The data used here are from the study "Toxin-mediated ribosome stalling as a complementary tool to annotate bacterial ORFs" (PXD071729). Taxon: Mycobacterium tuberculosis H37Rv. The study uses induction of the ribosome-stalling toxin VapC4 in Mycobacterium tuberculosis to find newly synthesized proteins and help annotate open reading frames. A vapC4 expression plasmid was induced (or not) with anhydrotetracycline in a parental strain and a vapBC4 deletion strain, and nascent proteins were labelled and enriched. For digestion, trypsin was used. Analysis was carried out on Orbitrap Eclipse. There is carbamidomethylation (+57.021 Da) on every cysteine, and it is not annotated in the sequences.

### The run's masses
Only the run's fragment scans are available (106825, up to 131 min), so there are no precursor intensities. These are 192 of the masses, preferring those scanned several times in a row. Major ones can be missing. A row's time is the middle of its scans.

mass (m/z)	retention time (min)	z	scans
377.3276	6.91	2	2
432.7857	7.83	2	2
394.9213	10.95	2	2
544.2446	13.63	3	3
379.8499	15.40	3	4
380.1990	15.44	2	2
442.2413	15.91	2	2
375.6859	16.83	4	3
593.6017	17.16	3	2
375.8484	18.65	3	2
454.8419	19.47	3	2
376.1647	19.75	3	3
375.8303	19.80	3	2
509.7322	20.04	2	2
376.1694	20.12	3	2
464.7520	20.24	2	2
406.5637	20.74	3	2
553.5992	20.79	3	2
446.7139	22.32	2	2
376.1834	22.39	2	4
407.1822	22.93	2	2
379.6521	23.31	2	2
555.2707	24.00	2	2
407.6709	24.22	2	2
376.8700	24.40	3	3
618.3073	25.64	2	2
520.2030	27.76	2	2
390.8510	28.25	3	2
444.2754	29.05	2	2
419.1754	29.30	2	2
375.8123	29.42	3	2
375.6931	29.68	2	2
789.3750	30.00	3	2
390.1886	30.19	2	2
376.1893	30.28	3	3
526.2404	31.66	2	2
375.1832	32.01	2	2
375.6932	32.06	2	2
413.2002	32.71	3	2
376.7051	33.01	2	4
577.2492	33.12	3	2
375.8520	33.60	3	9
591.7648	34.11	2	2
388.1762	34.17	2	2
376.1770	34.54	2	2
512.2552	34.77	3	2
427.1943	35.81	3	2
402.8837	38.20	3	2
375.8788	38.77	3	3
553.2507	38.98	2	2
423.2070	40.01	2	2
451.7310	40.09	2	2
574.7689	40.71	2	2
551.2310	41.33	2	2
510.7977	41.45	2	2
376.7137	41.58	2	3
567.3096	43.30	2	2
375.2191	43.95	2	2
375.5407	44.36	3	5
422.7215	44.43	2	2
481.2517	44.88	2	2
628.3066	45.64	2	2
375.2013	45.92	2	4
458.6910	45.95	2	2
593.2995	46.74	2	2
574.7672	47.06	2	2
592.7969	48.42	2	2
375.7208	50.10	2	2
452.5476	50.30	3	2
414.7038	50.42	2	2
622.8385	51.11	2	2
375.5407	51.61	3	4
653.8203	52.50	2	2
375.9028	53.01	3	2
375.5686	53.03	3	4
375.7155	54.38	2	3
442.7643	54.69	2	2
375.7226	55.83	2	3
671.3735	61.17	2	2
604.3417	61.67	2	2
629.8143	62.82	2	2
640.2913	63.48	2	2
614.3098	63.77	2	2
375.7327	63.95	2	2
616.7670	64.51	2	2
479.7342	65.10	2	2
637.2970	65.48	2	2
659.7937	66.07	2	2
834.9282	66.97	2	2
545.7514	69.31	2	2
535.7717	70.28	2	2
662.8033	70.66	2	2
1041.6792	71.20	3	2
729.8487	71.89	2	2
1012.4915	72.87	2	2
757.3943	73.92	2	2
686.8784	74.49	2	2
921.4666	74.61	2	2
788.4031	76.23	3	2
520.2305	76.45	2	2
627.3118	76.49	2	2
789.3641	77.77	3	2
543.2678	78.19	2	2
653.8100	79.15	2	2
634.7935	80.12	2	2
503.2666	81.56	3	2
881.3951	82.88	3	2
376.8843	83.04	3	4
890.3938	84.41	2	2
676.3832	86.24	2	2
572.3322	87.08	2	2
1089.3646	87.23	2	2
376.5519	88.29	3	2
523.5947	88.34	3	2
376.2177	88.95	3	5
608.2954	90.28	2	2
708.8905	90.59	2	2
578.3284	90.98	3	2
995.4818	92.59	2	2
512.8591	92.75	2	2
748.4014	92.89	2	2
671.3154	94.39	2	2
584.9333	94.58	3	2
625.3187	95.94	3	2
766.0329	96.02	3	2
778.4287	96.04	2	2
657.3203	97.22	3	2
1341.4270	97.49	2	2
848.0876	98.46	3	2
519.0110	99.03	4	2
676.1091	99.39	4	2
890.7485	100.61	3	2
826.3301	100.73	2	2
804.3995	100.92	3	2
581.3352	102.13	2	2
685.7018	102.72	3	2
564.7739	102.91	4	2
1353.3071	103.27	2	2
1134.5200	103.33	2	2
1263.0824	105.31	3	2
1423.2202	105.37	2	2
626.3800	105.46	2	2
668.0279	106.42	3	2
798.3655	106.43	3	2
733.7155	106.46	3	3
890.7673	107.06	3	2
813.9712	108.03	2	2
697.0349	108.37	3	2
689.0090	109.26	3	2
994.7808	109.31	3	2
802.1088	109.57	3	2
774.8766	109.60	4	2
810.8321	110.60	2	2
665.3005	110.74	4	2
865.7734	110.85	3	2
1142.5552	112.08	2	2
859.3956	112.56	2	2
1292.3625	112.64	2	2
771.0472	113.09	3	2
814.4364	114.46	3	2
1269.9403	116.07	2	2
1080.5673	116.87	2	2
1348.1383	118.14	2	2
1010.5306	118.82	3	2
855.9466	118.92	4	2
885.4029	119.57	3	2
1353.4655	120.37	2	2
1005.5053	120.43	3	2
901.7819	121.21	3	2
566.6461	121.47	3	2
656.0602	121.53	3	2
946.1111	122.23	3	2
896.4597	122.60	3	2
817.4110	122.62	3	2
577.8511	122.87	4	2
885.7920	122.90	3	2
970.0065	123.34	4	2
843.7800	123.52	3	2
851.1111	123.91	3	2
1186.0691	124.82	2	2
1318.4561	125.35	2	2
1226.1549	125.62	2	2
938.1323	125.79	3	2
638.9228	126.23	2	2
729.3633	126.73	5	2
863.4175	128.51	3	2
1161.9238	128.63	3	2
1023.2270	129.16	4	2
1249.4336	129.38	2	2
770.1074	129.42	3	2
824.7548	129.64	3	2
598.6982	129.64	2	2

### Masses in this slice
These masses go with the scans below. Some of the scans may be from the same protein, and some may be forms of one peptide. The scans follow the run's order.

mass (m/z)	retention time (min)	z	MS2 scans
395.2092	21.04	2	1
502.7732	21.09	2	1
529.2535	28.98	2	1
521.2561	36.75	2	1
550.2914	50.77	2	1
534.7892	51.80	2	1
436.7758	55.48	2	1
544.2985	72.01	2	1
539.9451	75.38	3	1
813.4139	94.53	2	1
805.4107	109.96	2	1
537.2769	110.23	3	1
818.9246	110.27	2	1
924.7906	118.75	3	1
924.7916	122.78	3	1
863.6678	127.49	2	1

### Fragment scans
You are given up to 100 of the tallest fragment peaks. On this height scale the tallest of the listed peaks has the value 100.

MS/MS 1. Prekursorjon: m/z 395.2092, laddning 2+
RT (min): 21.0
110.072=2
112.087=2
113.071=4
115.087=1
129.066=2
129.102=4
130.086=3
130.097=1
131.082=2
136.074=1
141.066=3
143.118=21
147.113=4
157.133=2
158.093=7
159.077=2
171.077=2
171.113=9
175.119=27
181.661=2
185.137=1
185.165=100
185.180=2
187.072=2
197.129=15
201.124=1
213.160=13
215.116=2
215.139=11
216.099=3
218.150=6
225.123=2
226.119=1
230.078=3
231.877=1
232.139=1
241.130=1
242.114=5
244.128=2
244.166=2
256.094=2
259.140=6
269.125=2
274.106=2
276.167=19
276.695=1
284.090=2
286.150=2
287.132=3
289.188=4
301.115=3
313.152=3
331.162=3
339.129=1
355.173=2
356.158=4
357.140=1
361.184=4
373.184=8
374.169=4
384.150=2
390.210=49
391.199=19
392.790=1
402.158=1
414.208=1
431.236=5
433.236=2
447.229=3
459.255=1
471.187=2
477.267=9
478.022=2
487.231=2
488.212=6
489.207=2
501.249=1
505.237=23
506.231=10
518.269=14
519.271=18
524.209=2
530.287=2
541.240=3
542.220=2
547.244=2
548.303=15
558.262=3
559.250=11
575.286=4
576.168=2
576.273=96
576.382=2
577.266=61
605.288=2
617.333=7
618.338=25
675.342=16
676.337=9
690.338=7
Assigned peaks:
m/z 175.119: y1
m/z 391.199: y3
m/z 577.266: y5
m/z 690.338: y6
m/z 213.160: b2
m/z 158.093: y1-NH3
m/z 286.150: y2-H2O
m/z 287.132: y2-NH3
m/z 373.184: y3-H2O
m/z 374.169: y3-NH3
m/z 488.212: y4-H2O
m/z 559.250: y5-H2O
m/z 185.165: a2
m/z 256.094: int(ADS-H2O)
m/z 274.106: int(ADS)
m/z 112.087: imm(R-NH3)
Putative IDs:
1) VIADSER: medium

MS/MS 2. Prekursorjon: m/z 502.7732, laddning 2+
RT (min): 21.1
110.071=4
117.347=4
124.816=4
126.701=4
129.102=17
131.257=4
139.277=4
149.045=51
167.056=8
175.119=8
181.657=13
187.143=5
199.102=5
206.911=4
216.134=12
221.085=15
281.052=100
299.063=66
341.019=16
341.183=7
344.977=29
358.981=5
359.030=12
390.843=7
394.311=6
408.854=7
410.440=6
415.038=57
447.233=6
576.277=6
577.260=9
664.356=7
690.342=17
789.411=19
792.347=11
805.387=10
Assigned peaks:
m/z 175.119: y1
m/z 577.260: y5
m/z 690.342: y6
m/z 789.411: y7
m/z 216.134: b2
Putative IDs:
1) SKVIADSER: fairly high

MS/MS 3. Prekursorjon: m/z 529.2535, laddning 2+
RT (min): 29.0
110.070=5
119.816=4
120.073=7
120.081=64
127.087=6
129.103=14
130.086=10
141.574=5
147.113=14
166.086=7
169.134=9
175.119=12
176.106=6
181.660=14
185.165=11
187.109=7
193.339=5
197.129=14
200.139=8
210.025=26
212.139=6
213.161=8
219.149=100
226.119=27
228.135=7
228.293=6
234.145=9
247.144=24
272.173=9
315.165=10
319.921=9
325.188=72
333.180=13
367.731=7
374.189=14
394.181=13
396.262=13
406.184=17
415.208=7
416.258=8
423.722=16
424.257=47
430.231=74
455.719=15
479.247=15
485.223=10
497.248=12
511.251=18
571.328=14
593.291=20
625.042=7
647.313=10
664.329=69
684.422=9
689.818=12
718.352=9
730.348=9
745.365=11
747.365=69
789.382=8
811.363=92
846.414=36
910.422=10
Assigned peaks:
m/z 147.113: y1
m/z 234.145: y2
m/z 479.247: y5
m/z 593.291: y6
m/z 664.329: y7
m/z 811.363: y8
m/z 406.184: y8++
m/z 910.422: y9
m/z 455.719: y9++
m/z 247.144: b2
m/z 394.181: b3
m/z 129.103: y1-H2O
m/z 130.086: y1-NH3
m/z 747.365: y8-CH4SO
m/z 374.189: y8-CH4SO++
m/z 423.722: y9-CH4SO++
m/z 219.149: a2
m/z 120.081: imm(F)
Putative IDs:
1) FVM[+15.9949]ANSSASK: high

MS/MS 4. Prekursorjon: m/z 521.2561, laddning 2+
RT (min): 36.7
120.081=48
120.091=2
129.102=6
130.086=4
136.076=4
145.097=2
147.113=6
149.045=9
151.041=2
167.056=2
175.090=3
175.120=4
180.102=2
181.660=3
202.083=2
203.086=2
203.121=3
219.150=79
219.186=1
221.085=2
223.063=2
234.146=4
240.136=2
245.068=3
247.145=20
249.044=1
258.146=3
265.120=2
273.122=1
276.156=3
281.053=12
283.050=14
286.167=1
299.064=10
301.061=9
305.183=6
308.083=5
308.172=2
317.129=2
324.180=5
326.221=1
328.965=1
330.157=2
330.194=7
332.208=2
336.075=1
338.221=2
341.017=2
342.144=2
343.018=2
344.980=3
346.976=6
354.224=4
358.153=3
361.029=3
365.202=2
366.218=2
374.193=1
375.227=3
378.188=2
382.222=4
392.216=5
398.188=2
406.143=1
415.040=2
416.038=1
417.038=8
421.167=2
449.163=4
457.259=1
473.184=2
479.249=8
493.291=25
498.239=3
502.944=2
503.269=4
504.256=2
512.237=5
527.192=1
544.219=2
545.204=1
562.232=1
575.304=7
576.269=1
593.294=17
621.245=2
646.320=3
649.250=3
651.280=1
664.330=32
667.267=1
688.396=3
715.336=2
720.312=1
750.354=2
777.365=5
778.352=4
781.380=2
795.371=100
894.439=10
Relative to scan 3, this peptide measures about 15.99 Da lighter. Shared peaks include scan 3's b2, y1, y2, y5, y6 and y7. Shifted by that mass, divided by the ion's charge: scan 3's b3 to 378.188, y8 to 795.371, y8++ to 398.188, y9 to 894.439.
Assigned peaks:
m/z 147.113: y1
m/z 234.146: y2
m/z 305.183: y3
m/z 392.216: y4
m/z 479.249: y5
m/z 593.294: y6
m/z 664.330: y7
m/z 795.371: y8
m/z 398.188: y8++
m/z 894.439: y9
m/z 247.145: b2
m/z 378.188: b3
m/z 129.102: y1-H2O
m/z 130.086: y1-NH3
m/z 576.269: y6-NH3
m/z 646.320: y7-H2O
m/z 777.365: y8-H2O
m/z 778.352: y8-NH3
m/z 720.312: b7-NH3
m/z 219.150: a2
m/z 175.090: int(MA-CO)
m/z 202.083: int(NS)
m/z 203.086: int(MA)
m/z 273.122: int(ANS)
m/z 317.129: int(MAN)
m/z 120.081: imm(F)
Putative IDs:
1) FVMANSSASK: high

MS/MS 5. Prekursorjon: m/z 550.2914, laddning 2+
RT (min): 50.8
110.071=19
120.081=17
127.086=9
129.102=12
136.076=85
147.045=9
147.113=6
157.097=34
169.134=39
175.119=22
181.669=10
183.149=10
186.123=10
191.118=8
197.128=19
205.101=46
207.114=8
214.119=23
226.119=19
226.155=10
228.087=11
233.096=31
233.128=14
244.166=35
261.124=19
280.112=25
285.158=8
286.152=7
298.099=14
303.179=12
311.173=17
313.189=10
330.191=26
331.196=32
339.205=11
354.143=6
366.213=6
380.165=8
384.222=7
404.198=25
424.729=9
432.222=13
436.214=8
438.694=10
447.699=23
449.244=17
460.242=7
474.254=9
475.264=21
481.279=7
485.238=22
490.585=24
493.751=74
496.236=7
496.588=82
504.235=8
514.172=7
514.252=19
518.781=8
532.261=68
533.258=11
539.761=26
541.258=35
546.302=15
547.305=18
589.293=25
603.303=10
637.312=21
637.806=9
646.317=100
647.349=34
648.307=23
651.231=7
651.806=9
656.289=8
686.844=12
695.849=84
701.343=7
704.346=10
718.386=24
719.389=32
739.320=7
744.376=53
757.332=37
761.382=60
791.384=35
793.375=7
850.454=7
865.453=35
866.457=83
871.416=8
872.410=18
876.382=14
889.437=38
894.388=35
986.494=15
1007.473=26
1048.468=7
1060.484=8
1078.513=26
Assigned peaks:
m/z 175.119: y1
m/z 303.179: y2
m/z 432.222: y3
m/z 761.382: y6
m/z 889.437: y7
m/z 986.494: y8
m/z 493.751: y8++
m/z 339.205: b3
m/z 286.152: y2-NH3
m/z 872.410: y7-NH3
m/z 485.238: y8-NH3++
m/z 183.149: a2
Putative IDs:
1) LPQLTDEQR: high

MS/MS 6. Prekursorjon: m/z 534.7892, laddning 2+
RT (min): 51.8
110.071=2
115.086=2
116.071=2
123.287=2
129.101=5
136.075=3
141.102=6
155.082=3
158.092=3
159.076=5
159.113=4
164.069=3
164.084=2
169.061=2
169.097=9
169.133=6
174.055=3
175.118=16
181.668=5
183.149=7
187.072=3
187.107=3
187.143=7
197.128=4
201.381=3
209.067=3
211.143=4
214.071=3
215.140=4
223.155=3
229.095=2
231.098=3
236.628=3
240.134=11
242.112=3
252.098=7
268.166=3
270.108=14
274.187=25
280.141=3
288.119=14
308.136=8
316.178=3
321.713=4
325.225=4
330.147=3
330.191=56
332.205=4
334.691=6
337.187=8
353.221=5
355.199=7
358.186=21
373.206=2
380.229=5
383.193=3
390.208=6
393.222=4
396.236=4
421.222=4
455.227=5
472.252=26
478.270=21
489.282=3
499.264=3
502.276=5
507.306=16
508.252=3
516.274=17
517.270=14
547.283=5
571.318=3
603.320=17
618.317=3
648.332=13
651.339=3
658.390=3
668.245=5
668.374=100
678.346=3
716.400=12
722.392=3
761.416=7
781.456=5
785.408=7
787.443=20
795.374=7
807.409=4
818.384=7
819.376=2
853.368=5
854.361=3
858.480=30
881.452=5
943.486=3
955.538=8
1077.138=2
Assigned peaks:
m/z 175.118: y1
m/z 472.252: y4
m/z 571.318: y5
m/z 668.374: y6
m/z 334.691: y6++
m/z 781.456: y7
m/z 187.072: b2
m/z 288.119: b3
m/z 158.092: y1-NH3
m/z 455.227: y4-NH3
m/z 169.061: b2-H2O
m/z 270.108: b3-H2O
m/z 383.193: b4-H2O
m/z 159.076: a2
m/z 268.166: int(VPA)
Putative IDs:
1) EGTLPVPAER: high
Another precursor seems to contribute: LPAALTQAQR (2+), giving b2 211.143, b4 353.221, y4 502.276, y5 603.320, y7 787.443, y8 858.480, y9 955.538

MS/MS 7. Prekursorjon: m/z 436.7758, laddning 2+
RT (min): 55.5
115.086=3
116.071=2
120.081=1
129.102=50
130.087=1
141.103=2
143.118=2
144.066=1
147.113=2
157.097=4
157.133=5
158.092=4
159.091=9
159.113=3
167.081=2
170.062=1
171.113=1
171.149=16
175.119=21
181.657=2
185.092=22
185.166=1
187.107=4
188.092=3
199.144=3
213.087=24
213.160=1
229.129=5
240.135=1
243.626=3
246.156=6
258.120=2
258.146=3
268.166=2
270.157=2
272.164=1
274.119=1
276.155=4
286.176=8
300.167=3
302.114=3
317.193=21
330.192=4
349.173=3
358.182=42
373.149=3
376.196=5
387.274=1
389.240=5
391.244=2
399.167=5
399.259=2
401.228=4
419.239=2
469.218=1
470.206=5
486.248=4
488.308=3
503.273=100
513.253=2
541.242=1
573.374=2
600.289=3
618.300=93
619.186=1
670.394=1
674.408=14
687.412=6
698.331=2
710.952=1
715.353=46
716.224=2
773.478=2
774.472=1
Assigned peaks:
m/z 147.113: y1
m/z 276.155: y2
m/z 389.240: y3
m/z 488.308: y4
m/z 674.408: y6
m/z 773.478: y7
m/z 199.144: b2
m/z 286.176: b3
m/z 129.102: y1-H2O
m/z 130.087: y1-NH3
m/z 258.146: y2-H2O
m/z 268.166: b3-H2O
m/z 171.149: a2
Putative IDs:
1) VVSVVLEK: fairly high
Another precursor seems to contribute: GVPDWAAR (2+), giving b2 157.097, y1 175.119, y2 246.156, y3 317.193, y4 503.273, y5 618.300, y6 715.353

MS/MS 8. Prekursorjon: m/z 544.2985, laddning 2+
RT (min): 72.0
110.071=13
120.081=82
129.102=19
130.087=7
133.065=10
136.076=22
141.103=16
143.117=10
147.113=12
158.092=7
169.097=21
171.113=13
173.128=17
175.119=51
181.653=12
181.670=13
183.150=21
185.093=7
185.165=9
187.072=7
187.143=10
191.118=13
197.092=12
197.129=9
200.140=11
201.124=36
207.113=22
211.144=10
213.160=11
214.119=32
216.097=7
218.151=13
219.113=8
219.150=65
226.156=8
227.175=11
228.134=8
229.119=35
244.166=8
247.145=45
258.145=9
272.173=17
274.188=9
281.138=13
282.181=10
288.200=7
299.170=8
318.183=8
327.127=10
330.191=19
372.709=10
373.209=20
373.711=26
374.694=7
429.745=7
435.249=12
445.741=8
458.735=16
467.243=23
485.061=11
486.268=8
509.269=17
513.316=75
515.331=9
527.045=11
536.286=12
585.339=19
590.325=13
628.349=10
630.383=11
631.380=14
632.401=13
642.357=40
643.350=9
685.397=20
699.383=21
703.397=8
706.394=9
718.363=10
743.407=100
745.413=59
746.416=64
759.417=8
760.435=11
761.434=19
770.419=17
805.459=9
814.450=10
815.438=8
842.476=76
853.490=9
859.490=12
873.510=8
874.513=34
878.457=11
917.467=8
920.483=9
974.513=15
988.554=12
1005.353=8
Assigned peaks:
m/z 175.119: y1
m/z 288.200: y2
m/z 513.316: y4
m/z 628.349: y5
m/z 699.383: y6
m/z 770.419: y7
m/z 917.467: y8
m/z 974.513: y9
m/z 171.113: b2
m/z 318.183: b3
m/z 158.092: y1-NH3
m/z 143.117: a2
m/z 120.081: imm(F)
Putative IDs:
1) LGFAADPQIR: high

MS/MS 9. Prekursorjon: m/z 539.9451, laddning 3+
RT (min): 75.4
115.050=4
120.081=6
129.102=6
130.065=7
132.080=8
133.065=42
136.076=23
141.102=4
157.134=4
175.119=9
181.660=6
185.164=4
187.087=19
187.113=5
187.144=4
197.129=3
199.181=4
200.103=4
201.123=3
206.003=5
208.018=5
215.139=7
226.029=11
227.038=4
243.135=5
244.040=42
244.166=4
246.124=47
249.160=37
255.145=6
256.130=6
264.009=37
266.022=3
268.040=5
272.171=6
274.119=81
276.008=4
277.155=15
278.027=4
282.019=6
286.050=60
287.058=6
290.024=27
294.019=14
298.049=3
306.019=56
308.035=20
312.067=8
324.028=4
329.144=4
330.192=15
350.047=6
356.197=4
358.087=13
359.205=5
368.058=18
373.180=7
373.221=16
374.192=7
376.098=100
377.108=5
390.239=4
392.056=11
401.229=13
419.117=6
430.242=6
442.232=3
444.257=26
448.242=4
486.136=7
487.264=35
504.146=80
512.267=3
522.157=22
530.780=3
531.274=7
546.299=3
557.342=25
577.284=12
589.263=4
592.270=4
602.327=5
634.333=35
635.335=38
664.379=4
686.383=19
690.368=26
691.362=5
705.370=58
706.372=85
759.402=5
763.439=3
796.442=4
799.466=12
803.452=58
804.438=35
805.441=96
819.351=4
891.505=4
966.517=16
Assigned peaks:
m/z 175.119: y1
m/z 373.221: y3
m/z 187.113: y3++
m/z 444.257: y4
m/z 557.342: y5
m/z 686.383: y6
m/z 799.466: y7
m/z 200.103: b2
m/z 329.144: b3
m/z 442.232: b4
m/z 589.263: b5
m/z 819.351: b7
m/z 356.197: y3-NH3
Putative IDs:
1) AQEIM[+15.9949]TELEIAPTR: fairly high
Another precursor seems to contribute: SWVAFGASPR (2+), giving y2 272.171, b2 274.119, y3 359.205, y4 430.242, y5 487.264, y6 634.333, y7 705.370, y8 804.438

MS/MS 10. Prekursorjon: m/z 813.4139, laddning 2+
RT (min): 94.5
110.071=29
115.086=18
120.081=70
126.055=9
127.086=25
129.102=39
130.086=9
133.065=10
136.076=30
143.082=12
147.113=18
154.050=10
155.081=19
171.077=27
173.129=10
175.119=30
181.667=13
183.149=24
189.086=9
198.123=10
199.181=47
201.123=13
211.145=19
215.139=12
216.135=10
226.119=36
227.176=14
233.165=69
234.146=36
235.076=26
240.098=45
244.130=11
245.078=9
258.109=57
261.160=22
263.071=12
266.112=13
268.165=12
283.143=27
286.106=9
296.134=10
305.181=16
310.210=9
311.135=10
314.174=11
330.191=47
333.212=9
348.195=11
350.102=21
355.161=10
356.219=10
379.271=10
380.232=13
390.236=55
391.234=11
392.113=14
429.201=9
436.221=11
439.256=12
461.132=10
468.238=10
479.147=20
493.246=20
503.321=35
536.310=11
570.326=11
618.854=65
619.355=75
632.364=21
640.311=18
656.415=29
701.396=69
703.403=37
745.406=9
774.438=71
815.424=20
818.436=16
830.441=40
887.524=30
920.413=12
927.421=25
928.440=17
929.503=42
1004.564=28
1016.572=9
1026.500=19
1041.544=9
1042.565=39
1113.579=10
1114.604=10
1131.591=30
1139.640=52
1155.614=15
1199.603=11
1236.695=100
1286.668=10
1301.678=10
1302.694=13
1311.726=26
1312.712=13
Assigned peaks:
m/z 147.113: y1
m/z 234.146: y2
m/z 333.212: y3
m/z 390.236: y4
m/z 503.321: y5
m/z 632.364: y6
m/z 703.403: y7
m/z 774.438: y8
m/z 887.524: y9
m/z 1016.572: y10
m/z 1131.591: y11
m/z 261.160: b2
m/z 348.195: b3
m/z 129.102: y1-H2O
m/z 130.086: y1-NH3
m/z 216.135: y2-H2O
m/z 1113.579: y11-H2O
m/z 233.165: a2
m/z 226.119: int(GVS-H2O)
m/z 244.130: int(GVS)
m/z 314.174: int(EIA)
m/z 350.102: int(SM[+15.9949]D)
m/z 392.113: int(M[+15.9949]DE)
m/z 429.201: int(DEIA)
m/z 479.147: int(SM[+15.9949]DE)
m/z 120.081: imm(F)
Putative IDs:
1) FLSM[+15.9949]DEIAAEIGVSK: fairly high

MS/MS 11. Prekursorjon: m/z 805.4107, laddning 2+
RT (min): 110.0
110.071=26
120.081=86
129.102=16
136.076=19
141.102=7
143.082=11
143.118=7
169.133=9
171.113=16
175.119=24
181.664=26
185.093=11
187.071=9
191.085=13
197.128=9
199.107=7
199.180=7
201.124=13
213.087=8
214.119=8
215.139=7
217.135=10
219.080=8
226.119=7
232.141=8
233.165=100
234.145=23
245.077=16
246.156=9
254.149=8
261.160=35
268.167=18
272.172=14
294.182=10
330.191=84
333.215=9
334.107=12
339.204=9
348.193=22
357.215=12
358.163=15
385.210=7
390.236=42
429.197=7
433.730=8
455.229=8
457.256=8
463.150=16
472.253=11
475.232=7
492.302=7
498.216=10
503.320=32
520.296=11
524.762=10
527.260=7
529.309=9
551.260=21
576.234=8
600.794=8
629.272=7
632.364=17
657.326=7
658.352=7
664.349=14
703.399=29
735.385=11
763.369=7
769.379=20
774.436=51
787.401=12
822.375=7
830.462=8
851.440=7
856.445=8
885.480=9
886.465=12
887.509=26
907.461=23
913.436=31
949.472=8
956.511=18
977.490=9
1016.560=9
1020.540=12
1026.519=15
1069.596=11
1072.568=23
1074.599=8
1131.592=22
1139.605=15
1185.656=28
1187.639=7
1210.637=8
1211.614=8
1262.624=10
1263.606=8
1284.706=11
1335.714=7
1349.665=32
Compared with scan 10, this peptide measures about 16.01 Da lighter. Shared peaks include scan 10's y3, y4, y5, y6, y7, y8, y10 and y11.
Assigned peaks:
m/z 234.145: y2
m/z 333.215: y3
m/z 390.236: y4
m/z 503.320: y5
m/z 632.364: y6
m/z 703.399: y7
m/z 774.436: y8
m/z 1016.560: y10
m/z 1131.592: y11
m/z 1262.624: y12
m/z 1349.665: y13
m/z 261.160: b2
m/z 348.193: b3
m/z 129.102: y1-H2O
m/z 233.165: a2
m/z 334.107: int(SMD)
m/z 357.215: int(IGVS)
m/z 358.163: int(DEI)
m/z 385.210: int(EIAA)
m/z 429.197: int(DEIA)
m/z 463.150: int(SMDE)
m/z 120.081: imm(F)
Putative IDs:
1) FLSMDEIAAEIGVSK: high

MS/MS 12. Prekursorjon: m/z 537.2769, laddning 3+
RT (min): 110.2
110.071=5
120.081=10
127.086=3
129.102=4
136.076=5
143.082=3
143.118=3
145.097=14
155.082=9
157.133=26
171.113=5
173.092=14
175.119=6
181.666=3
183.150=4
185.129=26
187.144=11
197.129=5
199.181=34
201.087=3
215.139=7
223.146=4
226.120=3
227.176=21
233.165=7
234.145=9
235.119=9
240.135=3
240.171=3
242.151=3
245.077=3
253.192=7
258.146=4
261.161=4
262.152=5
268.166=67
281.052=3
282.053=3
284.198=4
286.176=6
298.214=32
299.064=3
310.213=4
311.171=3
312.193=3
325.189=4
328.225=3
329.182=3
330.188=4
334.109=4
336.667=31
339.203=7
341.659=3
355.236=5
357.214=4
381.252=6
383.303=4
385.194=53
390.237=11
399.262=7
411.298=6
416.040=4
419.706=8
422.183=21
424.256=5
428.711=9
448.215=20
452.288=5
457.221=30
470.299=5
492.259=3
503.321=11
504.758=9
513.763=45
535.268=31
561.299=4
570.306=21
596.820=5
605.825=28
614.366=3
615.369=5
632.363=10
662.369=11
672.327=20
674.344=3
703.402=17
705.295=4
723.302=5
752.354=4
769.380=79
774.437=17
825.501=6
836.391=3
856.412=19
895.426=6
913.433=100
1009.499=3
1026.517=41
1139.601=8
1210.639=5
Same neutral mass as scan 11, in a different charge state and at about the same time. Recurring here: that scan's b2, y2, y4, y5, y6, y7 and y8.
Assigned peaks:
m/z 234.145: y2
m/z 390.237: y4
m/z 503.321: y5
m/z 632.363: y6
m/z 703.402: y7
m/z 774.437: y8
m/z 261.161: b2
m/z 723.302: b6
m/z 836.391: b7
m/z 129.102: y1-H2O
m/z 705.295: b6-H2O
m/z 233.165: a2
m/z 120.081: imm(F)
Putative IDs:
1) FLSMDEIAAEIGVSK: fairly high
Another precursor seems to contribute: ATLLALLGSPHLCSR (3+), giving b2 173.092, y1 175.119, y2 262.152, b3 286.176, b4 399.262, y3 422.183, b5 470.299, y4 535.268, y5 672.327, y6 769.380, y7 856.412, y8 913.433, y9 1026.517, y10 1139.601, y11 1210.639

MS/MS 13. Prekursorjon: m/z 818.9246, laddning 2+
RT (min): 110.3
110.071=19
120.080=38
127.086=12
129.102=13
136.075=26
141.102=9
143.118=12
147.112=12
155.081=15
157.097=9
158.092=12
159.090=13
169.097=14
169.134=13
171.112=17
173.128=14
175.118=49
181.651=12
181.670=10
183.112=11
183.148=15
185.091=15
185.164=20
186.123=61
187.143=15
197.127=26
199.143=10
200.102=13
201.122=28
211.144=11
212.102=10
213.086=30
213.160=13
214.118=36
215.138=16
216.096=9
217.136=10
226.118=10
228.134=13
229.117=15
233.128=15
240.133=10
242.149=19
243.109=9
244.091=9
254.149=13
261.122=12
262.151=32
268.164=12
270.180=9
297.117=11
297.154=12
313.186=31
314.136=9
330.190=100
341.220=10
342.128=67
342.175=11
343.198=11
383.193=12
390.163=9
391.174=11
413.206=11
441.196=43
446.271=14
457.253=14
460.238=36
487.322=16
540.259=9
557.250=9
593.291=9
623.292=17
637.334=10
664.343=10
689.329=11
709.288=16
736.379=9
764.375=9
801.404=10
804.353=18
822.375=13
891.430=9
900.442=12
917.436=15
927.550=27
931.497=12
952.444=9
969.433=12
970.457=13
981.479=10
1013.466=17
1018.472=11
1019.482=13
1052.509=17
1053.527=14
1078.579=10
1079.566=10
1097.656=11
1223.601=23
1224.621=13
Assigned peaks:
m/z 147.112: y1
m/z 460.238: y4
m/z 1013.466: y8
m/z 1223.601: y10
m/z 214.118: b2
m/z 313.186: b3
m/z 129.102: y1-H2O
m/z 186.123: a2
m/z 120.080: imm(F)
m/z 136.075: imm(Y)
m/z 159.090: imm(W)
Putative IDs:
1) NVVTPLGWFYPSEK: high

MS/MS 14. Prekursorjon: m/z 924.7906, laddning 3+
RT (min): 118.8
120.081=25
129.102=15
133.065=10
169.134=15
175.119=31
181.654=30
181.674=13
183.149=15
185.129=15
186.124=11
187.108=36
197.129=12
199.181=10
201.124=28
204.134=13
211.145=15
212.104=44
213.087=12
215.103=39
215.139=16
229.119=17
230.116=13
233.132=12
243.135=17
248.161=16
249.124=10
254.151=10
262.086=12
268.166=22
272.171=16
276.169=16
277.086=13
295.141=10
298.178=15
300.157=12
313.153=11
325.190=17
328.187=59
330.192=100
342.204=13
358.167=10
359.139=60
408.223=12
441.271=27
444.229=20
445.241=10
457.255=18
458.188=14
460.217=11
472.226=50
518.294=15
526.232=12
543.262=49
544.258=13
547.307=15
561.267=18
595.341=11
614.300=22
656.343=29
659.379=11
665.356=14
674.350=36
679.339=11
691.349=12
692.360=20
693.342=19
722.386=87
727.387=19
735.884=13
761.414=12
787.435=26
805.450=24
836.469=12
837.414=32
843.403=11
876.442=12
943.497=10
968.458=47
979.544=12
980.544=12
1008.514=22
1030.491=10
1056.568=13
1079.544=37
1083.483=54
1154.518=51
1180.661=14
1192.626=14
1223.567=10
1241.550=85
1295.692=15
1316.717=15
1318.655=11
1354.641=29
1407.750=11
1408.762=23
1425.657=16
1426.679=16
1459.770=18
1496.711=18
Assigned peaks:
m/z 175.119: y1
m/z 276.169: y2
m/z 518.294: y4
m/z 665.356: y5
m/z 722.386: y6
m/z 837.414: y7
m/z 968.458: y8
m/z 1083.483: y9
m/z 1154.518: y10
m/z 1241.550: y11
m/z 1354.641: y12
m/z 1425.657: y13
m/z 1496.711: y14
m/z 249.124: b2
m/z 692.360: b6
m/z 805.450: b7
m/z 186.124: y3-H2O++
m/z 460.217: b4-H2O
m/z 561.267: b5-H2O
m/z 674.350: b6-H2O
m/z 787.435: b7-H2O
m/z 325.190: int(IPN)
m/z 359.139: int(PNM[+15.9949])
m/z 472.226: int(IPNM[+15.9949])
m/z 543.262: int(PNM[+15.9949]IA)
m/z 614.300: int(PNM[+15.9949]IAA)
m/z 120.081: imm(F)
Putative IDs:
1) FTQTTLIPNM[+15.9949]IAALSADMDGFELTR: high

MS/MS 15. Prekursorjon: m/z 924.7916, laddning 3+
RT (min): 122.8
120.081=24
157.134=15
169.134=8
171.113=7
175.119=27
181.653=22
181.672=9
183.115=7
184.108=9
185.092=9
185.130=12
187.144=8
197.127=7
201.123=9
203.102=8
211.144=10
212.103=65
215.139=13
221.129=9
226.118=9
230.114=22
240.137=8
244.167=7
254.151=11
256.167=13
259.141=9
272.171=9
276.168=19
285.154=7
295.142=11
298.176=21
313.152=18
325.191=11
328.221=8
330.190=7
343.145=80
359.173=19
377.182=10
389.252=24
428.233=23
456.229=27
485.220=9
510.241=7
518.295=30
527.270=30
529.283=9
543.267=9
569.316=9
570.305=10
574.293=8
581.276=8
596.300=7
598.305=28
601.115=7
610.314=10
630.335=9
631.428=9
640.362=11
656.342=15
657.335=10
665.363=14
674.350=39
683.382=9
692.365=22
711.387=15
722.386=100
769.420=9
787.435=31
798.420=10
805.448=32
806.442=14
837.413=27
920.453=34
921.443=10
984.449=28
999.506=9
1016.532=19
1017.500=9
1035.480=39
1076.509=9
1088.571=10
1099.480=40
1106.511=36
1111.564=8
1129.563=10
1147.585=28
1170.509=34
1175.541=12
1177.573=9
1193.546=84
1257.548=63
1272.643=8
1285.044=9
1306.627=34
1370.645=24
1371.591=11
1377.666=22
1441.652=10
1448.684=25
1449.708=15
The same precursor as scan 14, but 4 min later. A modification may sit on another residue here, which would move the fragments between the two sites. The peaks in common include that scan's b6, b7, y1, y2, y4, y5, y6 and y7.
Assigned peaks:
m/z 175.119: y1
m/z 276.168: y2
m/z 389.252: y3
m/z 518.295: y4
m/z 665.363: y5
m/z 722.386: y6
m/z 837.413: y7
m/z 984.449: y8
m/z 1099.480: y9
m/z 1170.509: y10
m/z 1257.548: y11
m/z 377.182: b3
m/z 692.365: b6
m/z 805.448: b7
m/z 1147.585: b10
m/z 259.141: y2-NH3
m/z 920.453: y8-CH4SO
m/z 1035.480: y9-CH4SO
m/z 1106.511: y10-CH4SO
m/z 1193.546: y11-CH4SO
m/z 1306.627: y12-CH4SO
m/z 1377.666: y13-CH4SO
m/z 359.173: b3-H2O
m/z 674.350: b6-H2O
m/z 787.435: b7-H2O
m/z 221.129: a2
m/z 256.167: int(IAA)
m/z 325.191: int(IPN)
m/z 328.221: int(TLI)
m/z 343.145: int(PNM)
m/z 456.229: int(IPNM)
m/z 527.270: int(PNMIA)
m/z 598.305: int(PNMIAA)
m/z 120.081: imm(F)
Putative IDs:
1) FTQTTLIPNMIAALSADM[+15.9949]DGFELTR: high

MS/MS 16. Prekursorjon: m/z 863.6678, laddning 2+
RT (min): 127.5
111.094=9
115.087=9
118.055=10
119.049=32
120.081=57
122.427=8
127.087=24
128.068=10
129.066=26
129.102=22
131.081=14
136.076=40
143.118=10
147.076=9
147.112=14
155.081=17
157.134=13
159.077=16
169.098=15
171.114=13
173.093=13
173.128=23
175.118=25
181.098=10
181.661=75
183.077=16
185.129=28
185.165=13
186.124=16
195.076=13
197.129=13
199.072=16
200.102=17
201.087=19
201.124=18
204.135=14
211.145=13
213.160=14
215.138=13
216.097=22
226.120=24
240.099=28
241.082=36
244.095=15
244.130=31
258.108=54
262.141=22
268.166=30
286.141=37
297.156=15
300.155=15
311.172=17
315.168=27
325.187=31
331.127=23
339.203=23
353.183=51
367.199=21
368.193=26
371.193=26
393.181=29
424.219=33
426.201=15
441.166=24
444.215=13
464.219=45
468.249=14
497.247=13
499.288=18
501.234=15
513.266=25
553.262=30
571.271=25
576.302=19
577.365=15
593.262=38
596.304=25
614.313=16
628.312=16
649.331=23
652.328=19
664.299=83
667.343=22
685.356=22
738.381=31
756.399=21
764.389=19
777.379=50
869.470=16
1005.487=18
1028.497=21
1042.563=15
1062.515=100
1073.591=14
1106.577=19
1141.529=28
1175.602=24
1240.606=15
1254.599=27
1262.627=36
Assigned peaks: no ion series assigned
Putative IDs: unknown
Several fragments fit a peptide of similar m/z: EQIAATAAISAGDQSIGDLIAEAMDK (3+), giving y1 147.112, b2 258.108, y2 262.141, b3 371.193, y3 393.181, y4 464.219, b5 513.266, y5 593.262, b6 614.313, y6 664.299, b7 685.356, y7 777.379, b9 869.470, y9 1005.487, y10 1062.515, y11 1175.602, y12 1262.627

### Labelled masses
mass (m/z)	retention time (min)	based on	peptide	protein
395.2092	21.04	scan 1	VIADSER (uncertain)	Rv0472c, if the peptide is right
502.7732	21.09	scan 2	SKVIADSER	Rv0472c
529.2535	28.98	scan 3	FVM[+15.9949]ANSSASK	Rv0472c
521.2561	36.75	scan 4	FVMANSSASK	Rv0472c
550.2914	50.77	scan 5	LPQLTDEQR	mihF
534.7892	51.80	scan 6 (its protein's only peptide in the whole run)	EGTLPVPAER	Possible resolvase (I6WZS4) (rests on one peptide)
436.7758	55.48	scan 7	VVSVVLEK	Conserved protein (O06241)
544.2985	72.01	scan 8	LGFAADPQIR	Conserved protein (O53407)
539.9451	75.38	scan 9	AQEIM[+15.9949]TELEIAPTR	mihF
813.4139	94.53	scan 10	FLSM[+15.9949]DEIAAEIGVSK	Rv0472c
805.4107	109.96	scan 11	FLSMDEIAAEIGVSK	Rv0472c
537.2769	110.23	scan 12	FLSMDEIAAEIGVSK	Rv0472c
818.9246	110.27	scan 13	NVVTPLGWFYPSEK	Conserved protein (O53407)
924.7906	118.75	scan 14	FTQTTLIPNM[+15.9949]IAALSADMDGFELTR	Rv0472c
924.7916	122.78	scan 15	FTQTTLIPNMIAALSADM[+15.9949]DGFELTR	Rv0472c
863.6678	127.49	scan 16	not assigned	-

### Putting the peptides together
- Scans 2, 3, 4, 10, 11, 12, 14 and 15: 4 peptides of Uncharacterized HTH-type transcriptional regulator Rv0472c (Rv0472c, P9WMD9). These scans cover residues 44-58, 79-103 and 122-140 of its 234 residues. Scan 1 may belong here too.
- Scans 5 and 9: 2 peptides of Integration host factor (mihF, P71658). These scans cover residues 3-11 and 72-85 of its 105 residues.
- Scans 8 and 13: 2 peptides of Conserved protein (Rv1059, O53407). These scans cover residues 95-108 and 206-215 of its 354 residues.